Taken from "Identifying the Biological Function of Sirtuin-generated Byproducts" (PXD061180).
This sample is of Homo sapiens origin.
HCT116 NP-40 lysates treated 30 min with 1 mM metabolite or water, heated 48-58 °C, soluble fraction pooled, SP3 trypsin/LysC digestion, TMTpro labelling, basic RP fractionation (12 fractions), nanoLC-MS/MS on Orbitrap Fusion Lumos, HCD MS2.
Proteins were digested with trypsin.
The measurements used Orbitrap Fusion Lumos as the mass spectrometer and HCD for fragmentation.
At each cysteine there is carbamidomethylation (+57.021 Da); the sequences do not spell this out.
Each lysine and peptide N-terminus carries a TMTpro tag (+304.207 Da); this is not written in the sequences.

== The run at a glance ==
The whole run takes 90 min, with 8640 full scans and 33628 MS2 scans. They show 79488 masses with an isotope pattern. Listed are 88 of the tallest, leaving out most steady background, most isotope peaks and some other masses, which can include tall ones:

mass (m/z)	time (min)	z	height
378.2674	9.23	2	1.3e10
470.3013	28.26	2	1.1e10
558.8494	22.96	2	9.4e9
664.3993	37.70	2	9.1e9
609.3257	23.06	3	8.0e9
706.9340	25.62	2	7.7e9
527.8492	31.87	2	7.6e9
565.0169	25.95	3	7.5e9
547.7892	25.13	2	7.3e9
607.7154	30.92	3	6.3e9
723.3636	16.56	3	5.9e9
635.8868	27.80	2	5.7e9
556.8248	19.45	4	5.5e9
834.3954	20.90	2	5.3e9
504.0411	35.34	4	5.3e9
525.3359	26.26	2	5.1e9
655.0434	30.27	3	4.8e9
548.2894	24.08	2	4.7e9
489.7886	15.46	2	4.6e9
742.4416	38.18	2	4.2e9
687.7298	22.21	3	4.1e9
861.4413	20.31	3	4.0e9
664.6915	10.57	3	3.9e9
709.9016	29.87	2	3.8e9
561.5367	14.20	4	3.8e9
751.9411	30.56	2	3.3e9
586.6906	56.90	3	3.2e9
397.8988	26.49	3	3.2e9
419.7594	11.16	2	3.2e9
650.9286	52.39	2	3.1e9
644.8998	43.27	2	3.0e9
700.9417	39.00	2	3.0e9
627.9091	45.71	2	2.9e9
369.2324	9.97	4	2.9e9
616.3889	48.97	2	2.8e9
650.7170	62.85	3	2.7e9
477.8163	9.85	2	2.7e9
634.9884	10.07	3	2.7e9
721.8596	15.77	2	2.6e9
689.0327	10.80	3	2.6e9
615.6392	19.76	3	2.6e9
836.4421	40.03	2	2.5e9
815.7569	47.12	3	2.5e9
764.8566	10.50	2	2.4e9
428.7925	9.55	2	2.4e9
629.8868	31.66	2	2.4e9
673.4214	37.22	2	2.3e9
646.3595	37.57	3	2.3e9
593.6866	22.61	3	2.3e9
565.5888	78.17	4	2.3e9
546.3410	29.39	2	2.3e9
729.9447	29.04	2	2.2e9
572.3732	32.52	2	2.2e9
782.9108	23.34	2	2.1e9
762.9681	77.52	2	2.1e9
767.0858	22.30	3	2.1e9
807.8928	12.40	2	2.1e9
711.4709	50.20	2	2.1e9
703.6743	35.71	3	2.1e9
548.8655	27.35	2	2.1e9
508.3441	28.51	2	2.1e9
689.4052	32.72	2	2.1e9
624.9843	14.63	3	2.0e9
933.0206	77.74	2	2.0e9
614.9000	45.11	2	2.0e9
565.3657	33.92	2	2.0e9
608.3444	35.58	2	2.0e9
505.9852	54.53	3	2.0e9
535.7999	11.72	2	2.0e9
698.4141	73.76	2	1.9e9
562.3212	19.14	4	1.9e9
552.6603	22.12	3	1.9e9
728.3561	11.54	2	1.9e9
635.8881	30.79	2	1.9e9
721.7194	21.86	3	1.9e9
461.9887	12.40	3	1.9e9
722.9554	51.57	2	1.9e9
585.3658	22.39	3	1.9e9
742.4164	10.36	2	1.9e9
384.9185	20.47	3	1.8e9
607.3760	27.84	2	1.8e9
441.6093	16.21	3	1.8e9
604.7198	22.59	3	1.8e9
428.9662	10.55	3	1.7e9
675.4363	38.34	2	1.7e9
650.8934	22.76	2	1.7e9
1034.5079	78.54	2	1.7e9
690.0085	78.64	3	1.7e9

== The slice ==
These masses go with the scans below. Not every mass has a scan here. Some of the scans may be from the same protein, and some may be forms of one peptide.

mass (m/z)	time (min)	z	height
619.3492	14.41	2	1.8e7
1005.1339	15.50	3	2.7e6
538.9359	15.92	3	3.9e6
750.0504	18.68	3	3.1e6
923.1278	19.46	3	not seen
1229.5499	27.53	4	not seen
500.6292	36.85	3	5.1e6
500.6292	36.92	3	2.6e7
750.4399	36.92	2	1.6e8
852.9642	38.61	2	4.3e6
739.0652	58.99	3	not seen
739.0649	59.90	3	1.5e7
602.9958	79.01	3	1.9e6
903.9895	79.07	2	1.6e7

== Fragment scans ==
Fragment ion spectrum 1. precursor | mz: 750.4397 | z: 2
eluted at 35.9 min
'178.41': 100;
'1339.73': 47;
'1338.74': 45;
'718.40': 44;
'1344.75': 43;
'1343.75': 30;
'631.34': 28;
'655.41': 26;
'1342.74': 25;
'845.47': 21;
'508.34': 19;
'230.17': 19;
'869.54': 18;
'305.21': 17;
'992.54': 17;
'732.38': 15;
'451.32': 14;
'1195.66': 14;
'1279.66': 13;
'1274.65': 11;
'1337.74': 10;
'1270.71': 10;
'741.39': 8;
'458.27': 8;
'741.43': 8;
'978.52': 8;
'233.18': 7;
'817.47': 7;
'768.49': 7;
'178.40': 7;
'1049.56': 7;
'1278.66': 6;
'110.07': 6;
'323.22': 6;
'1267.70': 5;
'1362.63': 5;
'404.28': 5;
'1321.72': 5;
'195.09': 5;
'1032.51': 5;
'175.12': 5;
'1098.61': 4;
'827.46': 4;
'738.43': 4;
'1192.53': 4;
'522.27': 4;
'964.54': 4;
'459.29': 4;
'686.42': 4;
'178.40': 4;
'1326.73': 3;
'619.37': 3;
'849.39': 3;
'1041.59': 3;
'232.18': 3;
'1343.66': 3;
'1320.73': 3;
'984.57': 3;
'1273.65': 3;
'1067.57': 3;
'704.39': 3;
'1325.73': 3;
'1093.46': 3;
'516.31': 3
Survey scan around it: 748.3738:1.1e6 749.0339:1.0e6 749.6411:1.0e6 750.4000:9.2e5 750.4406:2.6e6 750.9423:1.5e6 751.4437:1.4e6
Candidate: PGGDTIFGK (confidence 0.90)
Annotation: 631.34 b4; 655.41 y3; 845.47 b6; 508.34 y2; 869.54 y5; 305.21 whole tag; 992.54 b7; 732.38 b5; 451.32 y1; 741.43 precursor-H2O^2; 817.47 a6; 768.49 y4; 1049.56 b8; 1098.61 y8; 827.46 b6-H2O; 964.54 a7; 459.29 b2; 1041.59 y7; 984.57 y6; 704.39 a5; 516.31 b3

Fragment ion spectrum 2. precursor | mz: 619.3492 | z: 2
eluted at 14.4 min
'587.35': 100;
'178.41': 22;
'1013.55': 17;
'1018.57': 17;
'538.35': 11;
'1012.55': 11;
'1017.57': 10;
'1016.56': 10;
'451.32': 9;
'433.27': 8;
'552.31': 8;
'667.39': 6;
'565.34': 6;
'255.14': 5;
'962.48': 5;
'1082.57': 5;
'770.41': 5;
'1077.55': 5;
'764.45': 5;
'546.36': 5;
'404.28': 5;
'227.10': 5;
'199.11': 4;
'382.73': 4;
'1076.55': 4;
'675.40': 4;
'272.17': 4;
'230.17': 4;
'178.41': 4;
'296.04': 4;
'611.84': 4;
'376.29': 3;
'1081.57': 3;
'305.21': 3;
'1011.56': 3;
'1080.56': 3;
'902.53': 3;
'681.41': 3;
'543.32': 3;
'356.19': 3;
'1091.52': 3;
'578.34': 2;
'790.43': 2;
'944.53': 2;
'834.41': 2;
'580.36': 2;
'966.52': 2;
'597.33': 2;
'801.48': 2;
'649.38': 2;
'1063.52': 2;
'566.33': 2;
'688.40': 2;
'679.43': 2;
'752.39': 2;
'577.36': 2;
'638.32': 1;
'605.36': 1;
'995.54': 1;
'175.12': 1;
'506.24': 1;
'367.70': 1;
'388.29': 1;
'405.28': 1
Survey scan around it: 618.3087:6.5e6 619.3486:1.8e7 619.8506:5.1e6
Candidate: VGGSM(ox)LTPR (confidence 0.99)
From: Receptor-type tyrosine-protein phosphatase F (PTPRF, P10586)
Annotation: 587.35 b4-H2O; 255.14 y2-NH3; 770.41 y8-CH4SO; 404.28 b1; 272.17 y2; 376.29 a1; 305.21 whole tag; 902.53 b7-CH4SO; 356.19 y3-NH3; 834.41 y8; 966.52 b7; 801.48 b6-CH4SO; 688.40 b5-CH4SO; 752.39 b5; 577.36 a4; 605.36 b4; 175.12 y1

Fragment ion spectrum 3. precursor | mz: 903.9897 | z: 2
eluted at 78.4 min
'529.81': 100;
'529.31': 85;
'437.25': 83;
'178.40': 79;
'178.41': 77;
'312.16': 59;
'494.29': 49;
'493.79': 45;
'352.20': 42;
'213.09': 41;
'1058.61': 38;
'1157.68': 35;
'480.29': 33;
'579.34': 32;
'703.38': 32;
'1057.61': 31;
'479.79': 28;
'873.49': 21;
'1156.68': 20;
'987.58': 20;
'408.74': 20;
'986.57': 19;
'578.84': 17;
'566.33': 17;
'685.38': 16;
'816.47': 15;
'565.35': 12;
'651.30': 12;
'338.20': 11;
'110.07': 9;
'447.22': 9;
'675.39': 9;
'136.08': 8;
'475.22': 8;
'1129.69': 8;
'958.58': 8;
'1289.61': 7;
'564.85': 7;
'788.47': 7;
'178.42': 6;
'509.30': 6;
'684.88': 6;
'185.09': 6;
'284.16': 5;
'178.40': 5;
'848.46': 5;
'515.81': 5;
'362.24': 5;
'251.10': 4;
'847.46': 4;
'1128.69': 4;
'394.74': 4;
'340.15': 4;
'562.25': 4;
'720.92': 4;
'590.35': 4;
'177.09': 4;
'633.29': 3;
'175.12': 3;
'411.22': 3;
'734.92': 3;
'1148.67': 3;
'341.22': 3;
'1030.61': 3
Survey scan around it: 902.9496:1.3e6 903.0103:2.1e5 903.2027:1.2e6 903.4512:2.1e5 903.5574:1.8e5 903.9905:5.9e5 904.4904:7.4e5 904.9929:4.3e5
Candidate: GFGHIGIAVPDVYSA (confidence 0.99)
From: Lactoylglutathione lyase (GLO1, Q04760)
Annotation: 529.81 b8^2 isotope; 529.31 b8^2; 312.16 int. VPD; 494.29 b7^2 isotope; 493.79 b7^2; 1058.61 b8 isotope; 703.38 b4; 1057.61 b8; 873.49 b6; 1156.68 b9; 987.58 b7 isotope; 986.57 b7; 578.84 b9^2; 566.33 b3; 816.47 b5; 651.30 y6; 110.07 immonium H; 675.39 a4; 136.08 immonium Y; 475.22 int. PDVY; 958.58 a7; 788.47 a5; 509.30 b2; 684.88 b11^2; 362.24 b1; 1128.69 a9; 340.15 y3; 562.25 int. PDVYS; 177.09 y2; 633.29 y6-H2O; 411.22 int. VPDV; 341.22 int. GIAV

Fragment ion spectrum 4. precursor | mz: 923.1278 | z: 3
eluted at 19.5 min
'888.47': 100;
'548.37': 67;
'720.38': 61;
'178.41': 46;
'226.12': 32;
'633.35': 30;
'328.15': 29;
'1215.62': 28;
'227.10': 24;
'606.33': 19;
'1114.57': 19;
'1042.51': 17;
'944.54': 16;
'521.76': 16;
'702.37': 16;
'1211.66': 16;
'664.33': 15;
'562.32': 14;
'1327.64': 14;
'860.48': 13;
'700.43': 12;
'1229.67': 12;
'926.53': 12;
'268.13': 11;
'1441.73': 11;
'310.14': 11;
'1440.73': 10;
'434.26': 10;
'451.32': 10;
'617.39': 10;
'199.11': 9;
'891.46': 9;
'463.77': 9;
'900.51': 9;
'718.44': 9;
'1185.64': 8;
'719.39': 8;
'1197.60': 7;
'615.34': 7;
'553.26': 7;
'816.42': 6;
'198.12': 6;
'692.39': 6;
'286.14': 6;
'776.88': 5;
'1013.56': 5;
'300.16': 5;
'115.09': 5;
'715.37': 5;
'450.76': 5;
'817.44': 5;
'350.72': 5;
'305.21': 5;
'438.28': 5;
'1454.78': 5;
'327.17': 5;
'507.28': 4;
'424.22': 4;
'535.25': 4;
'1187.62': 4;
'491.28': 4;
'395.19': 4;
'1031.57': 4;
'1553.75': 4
Candidate: EGAASPAPETPQPTSPETS(ph)PK (confidence 0.99)
From: Coiled-coil domain-containing protein 9 (CCDC9, Q9Y3X0)
Annotation: 888.47 b7; 548.37 y2; 720.38 b5; 226.12 int. PQ; 633.35 b4; 328.15 int. PET; 1215.62 b10; 227.10 int. PE; 1114.57 b9; 1042.51 y6; 944.54 y6-H3PO4; 521.76 y6^2; 702.37 b5-H2O; 664.33 y9^2; 562.32 b3; 1327.64 y9; 860.48 a7; 1229.67 y9-H3PO4; 268.13 int. PTS-H2O; 1441.73 b12 isotope; 310.14 int. PET-H2O; 1440.73 b12; 434.26 b1; 451.32 y1; 617.39 y3-H3PO4; 199.11 int. TP; 891.46 y14-H3PO4^2; 718.44 y4-H3PO4; 1197.60 b10-H2O; 615.34 b4-H2O; 553.26 int. PETPQ; 816.42 y4; 198.12 int. PQ-CO; 692.39 a5; 286.14 int. PTS; 776.88 y11^2; 715.37 y3; 817.44 b6; 305.21 whole tag; 1454.78 y11-H3PO4; 327.17 int. TPQ; 424.22 int. TPQP; 1187.62 a10; 491.28 b2; 395.19 int. PAPE; 1031.57 y7-H3PO4

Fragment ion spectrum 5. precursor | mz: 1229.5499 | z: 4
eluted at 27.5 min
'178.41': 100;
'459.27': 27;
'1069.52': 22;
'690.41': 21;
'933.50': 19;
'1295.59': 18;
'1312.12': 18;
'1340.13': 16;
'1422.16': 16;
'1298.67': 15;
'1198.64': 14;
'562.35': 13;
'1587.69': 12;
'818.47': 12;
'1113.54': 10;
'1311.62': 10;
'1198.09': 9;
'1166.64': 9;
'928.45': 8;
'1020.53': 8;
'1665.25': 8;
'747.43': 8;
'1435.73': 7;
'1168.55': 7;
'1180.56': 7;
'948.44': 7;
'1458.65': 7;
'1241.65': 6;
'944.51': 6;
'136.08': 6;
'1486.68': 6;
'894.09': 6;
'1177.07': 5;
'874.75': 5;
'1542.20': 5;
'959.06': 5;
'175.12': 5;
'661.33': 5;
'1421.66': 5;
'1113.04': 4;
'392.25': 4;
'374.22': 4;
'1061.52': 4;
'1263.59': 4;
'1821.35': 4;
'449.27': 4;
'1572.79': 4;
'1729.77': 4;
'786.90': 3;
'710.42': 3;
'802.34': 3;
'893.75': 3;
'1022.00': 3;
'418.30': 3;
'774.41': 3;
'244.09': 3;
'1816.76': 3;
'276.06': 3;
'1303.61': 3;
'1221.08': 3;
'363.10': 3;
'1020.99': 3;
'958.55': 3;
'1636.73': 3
Candidate: no confident match

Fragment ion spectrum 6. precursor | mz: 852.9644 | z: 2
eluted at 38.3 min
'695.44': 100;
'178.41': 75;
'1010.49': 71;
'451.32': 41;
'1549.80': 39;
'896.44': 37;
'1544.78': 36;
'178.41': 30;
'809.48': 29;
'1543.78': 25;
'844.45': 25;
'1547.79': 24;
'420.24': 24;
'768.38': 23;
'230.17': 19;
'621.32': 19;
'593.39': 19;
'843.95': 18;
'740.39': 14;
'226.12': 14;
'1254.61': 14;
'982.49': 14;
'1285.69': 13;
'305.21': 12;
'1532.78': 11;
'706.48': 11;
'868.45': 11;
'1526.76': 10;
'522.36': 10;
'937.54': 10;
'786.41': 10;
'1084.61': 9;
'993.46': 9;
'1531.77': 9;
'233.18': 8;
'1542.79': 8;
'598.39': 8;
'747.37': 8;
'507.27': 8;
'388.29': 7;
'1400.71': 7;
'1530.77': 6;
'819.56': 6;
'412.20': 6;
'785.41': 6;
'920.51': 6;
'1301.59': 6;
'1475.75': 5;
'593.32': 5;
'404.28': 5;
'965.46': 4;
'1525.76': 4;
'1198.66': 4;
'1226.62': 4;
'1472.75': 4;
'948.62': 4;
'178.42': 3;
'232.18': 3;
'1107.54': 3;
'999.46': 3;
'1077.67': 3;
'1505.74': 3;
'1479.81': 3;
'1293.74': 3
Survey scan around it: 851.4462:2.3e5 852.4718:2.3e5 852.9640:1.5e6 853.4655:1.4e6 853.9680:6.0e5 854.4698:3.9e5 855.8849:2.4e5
Candidate: DSNFQNPFK (confidence 0.99)
From: Coiled-coil domain-containing protein 134 (CCDC134, Q9H6E4)
Annotation: 695.44 y3; 1010.49 b6; 451.32 y1; 896.44 b5; 809.48 y4; 844.45 precursor-NH3^2; 420.24 b1; 768.38 b4; 621.32 b3; 740.39 a4; 1254.61 b8; 982.49 a6; 1285.69 y8; 305.21 whole tag; 868.45 a5; 937.54 y5; 1084.61 y6; 993.46 b6-NH3; 598.39 y2; 507.27 b2; 920.51 y5-NH3; 593.32 a3; 1198.66 y7; 1226.62 a8; 1107.54 b7

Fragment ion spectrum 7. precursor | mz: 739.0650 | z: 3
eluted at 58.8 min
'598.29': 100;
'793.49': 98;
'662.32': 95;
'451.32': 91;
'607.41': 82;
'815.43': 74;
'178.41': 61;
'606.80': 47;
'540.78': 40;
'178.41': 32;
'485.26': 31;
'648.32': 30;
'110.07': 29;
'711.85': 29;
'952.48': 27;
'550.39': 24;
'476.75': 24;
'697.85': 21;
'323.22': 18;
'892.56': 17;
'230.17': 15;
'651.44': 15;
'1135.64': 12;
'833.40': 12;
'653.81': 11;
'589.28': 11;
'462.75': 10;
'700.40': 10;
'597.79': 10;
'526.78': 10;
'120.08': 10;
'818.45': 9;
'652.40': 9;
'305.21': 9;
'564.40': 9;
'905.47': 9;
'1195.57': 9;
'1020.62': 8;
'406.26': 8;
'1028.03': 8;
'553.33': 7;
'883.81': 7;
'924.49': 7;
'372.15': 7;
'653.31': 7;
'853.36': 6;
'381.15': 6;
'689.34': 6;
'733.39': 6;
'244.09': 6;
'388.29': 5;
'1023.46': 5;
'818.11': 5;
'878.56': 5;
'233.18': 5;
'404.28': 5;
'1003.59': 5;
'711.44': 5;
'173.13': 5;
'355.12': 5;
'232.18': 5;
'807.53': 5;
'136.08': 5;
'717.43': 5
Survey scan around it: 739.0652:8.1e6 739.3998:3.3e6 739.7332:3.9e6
Candidate: TFFDHQDQVWGVK (confidence 0.99)
From: Superkiller complex protein 8 (SKIC8, Q9GZS3)
Annotation: 598.29 b7^2; 793.49 y4; 662.32 b8^2; 451.32 y1; 607.41 y3; 815.43 b4; 540.78 b6^2; 110.07 immonium H; 711.85 b9^2; 952.48 b5; 550.39 y2; 476.75 b5^2; 892.56 y5; 1135.64 y7; 833.40 b11^2; 653.81 b8-NH3^2; 589.28 b7-H2O^2; 700.40 b3; 120.08 immonium F; 305.21 whole tag; 905.47 y12^2; 1195.57 b7; 1020.62 y6; 406.26 b1; 553.33 b2; 924.49 a5; 372.15 int. QDQ; 653.31 b8-H2O^2; 381.15 int. DHQ; 733.39 precursor-NH3^3; 244.09 int. QD; 1003.59 y6-NH3

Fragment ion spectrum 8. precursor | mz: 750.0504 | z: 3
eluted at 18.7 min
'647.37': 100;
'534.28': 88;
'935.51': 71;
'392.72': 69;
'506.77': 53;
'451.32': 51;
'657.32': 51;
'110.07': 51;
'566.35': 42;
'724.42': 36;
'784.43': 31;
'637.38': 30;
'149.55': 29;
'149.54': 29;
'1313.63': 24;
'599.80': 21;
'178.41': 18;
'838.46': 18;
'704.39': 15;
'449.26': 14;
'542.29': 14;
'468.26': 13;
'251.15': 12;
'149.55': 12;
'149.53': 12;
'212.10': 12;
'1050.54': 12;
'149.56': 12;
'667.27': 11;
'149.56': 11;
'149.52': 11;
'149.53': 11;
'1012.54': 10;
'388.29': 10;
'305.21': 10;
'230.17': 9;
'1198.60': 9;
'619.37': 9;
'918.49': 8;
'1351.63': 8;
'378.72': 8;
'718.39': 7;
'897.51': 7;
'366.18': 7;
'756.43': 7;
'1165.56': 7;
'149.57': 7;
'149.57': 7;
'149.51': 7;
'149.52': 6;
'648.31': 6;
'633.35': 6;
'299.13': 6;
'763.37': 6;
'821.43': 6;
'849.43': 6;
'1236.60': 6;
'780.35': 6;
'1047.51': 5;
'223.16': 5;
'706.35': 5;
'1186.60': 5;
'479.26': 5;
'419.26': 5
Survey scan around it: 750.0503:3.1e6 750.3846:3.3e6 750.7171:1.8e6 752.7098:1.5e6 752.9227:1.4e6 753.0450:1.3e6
Candidate: NDIHLDADDPNSADK (confidence 0.99)
From: Protein SCAF11 (SCAF11, Q99590)
Annotation: 647.37 b3; 534.28 b2; 935.51 y6; 392.72 b4^2; 506.77 b6^2; 451.32 y1; 657.32 b9^2; 110.07 immonium H; 566.35 y2; 724.42 y4; 784.43 b4; 637.38 y3; 1313.63 b9; 599.80 b8^2; 838.46 y5; 449.26 b5^2; 542.29 b7^2; 468.26 y6^2; 251.15 int. IH; 212.10 int. PN; 1050.54 y7; 1012.54 b6; 305.21 whole tag; 1198.60 b8; 619.37 a3; 918.49 y6-NH3; 1351.63 y10; 897.51 b5; 366.18 int. DIH; 756.43 a4; 1165.56 y8; 648.31 b9-H2O^2; 299.13 int. PNS; 821.43 y5-NH3; 1236.60 y9; 223.16 int. IH-CO; 479.26 int. DIHL; 419.26 b1

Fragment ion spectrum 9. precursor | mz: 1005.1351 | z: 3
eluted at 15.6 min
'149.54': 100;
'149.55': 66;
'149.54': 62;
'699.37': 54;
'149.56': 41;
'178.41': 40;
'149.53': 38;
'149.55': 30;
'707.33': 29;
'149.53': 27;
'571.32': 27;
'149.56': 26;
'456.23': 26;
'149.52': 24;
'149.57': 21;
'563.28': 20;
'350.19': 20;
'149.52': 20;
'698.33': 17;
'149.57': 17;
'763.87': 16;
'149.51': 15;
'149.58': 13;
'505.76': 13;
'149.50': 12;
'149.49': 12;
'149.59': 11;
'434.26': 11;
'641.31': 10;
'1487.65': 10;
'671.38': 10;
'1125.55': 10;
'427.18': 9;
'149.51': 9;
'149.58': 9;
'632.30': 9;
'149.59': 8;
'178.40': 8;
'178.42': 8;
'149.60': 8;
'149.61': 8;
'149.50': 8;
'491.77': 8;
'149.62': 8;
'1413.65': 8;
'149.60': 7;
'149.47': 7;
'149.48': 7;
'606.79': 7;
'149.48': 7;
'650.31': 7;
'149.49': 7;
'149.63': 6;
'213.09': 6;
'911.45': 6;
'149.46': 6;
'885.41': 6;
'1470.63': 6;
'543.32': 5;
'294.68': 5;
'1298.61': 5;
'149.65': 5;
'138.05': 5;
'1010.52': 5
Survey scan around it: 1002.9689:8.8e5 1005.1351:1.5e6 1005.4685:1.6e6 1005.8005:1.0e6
Candidate: EHQPDVDSSNICTVQTHVENQSAN (confidence 0.90)
From: Protein SCAF11 (SCAF11, Q99590)
Annotation: 699.37 b3; 707.33 b10^2; 571.32 b2; 456.23 b5^2; 563.28 b7^2; 350.19 b3^2; 698.33 b10-H2O^2; 763.87 b11^2; 505.76 b6^2; 434.26 b1; 641.31 b9-H2O^2; 1487.65 y13; 671.38 a3; 1125.55 b7; 427.18 int. PDVD; 1413.65 b10; 606.79 b8^2; 650.31 b9^2; 911.45 b5; 885.41 b13-H2O^2; 1470.63 y13-NH3; 543.32 a2; 1010.52 b6

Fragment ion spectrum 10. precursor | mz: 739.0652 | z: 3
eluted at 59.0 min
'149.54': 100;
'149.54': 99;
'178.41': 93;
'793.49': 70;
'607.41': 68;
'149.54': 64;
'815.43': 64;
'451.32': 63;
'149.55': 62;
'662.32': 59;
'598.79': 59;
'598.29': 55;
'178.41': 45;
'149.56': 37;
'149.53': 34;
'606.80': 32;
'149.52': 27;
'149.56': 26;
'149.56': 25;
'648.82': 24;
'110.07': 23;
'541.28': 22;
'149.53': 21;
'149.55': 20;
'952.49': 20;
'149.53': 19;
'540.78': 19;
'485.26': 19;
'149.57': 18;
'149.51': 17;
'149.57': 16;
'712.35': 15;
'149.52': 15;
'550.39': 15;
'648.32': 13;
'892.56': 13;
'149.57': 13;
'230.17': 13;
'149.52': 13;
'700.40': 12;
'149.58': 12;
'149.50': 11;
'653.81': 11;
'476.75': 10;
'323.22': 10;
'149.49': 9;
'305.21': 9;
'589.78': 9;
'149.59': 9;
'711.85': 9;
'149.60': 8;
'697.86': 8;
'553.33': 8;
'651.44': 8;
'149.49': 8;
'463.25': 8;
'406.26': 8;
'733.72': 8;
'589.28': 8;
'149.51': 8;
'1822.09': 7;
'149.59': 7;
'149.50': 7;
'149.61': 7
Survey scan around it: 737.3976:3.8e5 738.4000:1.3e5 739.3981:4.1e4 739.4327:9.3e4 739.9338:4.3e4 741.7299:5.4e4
The same precursor as scan 7 and at about the same time. Recurring here: scan 7's b7^2, b8^2, b9^2, y1, y2, y3, y4 and y5.
Candidate: TFFDHQDQVWGVK (confidence 0.99)
From: Superkiller complex protein 8 (SKIC8, Q9GZS3)
Annotation: 793.49 y4; 607.41 y3; 815.43 b4; 451.32 y1; 662.32 b8^2; 598.79 b7^2 isotope; 598.29 b7^2; 110.07 immonium H; 541.28 b6^2 isotope; 952.49 b5; 540.78 b6^2; 550.39 y2; 892.56 y5; 700.40 b3; 653.81 b8-NH3^2; 476.75 b5^2; 305.21 whole tag; 589.78 b7-NH3^2; 711.85 b9^2; 553.33 b2; 406.26 b1; 589.28 b7-H2O^2

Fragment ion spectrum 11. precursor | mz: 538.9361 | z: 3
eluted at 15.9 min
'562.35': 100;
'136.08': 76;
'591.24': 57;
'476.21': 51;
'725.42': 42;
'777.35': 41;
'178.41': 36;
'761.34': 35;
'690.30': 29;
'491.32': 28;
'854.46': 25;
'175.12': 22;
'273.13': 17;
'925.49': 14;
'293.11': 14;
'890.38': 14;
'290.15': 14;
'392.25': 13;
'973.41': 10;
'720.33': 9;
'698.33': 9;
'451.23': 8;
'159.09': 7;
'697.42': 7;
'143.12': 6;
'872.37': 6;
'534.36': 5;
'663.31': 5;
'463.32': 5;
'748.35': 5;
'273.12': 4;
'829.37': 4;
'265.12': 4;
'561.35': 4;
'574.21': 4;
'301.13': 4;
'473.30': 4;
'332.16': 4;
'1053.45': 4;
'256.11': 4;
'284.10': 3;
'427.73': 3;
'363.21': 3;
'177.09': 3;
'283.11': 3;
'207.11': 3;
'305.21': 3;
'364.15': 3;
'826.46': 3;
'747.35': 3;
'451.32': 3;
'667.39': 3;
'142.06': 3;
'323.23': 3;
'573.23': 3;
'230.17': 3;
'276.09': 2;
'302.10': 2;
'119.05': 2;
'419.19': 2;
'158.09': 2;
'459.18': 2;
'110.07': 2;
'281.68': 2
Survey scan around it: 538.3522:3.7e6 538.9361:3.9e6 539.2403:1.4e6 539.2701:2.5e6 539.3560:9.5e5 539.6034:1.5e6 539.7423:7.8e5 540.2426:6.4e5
Candidate: SVAYEAVDGEDR (confidence 0.99)
From: Receptor-type tyrosine-protein phosphatase F (PTPRF, P10586)
Annotation: 562.35 b3; 136.08 immonium Y; 591.24 y5; 476.21 y4; 725.42 b4; 761.34 y7; 690.30 y6; 491.32 b2; 854.46 b5; 175.12 y1; 925.49 b6; 293.11 int. YE; 890.38 y8; 290.15 y2; 392.25 b1; 697.42 a4; 872.37 y8-H2O; 534.36 a3; 463.32 a2; 273.12 y2-NH3; 265.12 int. YE-CO; 574.21 y5-NH3; 473.30 b2-H2O; 1053.45 y9; 305.21 whole tag; 364.15 int. AYE; 826.46 a5; 573.23 y5-H2O; 302.10 int. DGE; 419.19 y3; 158.09 y1-NH3; 459.18 y4-NH3

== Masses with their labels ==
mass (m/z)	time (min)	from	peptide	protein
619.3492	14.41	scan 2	VGGSM(ox)LTPR	PTPRF
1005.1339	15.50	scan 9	EHQPDVDSSNICTVQTHVENQSAN	SCAF11
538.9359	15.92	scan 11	SVAYEAVDGEDR	PTPRF
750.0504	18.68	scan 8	NDIHLDADDPNSADK	SCAF11
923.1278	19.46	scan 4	EGAASPAPETPQPTSPETS(ph)PK	CCDC9
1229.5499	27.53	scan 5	no label	-
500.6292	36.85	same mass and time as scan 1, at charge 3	PGGDTIFGK	-
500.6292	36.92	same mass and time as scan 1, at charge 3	PGGDTIFGK	-
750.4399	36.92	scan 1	PGGDTIFGK	-
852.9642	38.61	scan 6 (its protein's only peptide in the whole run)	DSNFQNPFK	CCDC134 (rests on one peptide)
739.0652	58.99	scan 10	TFFDHQDQVWGVK	SKIC8
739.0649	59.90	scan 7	TFFDHQDQVWGVK	SKIC8
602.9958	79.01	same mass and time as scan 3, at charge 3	GFGHIGIAVPDVYSA	GLO1
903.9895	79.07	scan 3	GFGHIGIAVPDVYSA	GLO1

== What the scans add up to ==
- Scans 2 and 11: 2 peptides of Receptor-type tyrosine-protein phosphatase F (PTPRF, P10586). These scans cover residues 643-654 and 1142-1150 of its 1907 residues.
- Scans 8 and 9: 2 peptides of Protein SCAF11 (SCAF11, Q99590). These scans cover residues 422-445 and 1001-1015 of its 1463 residues.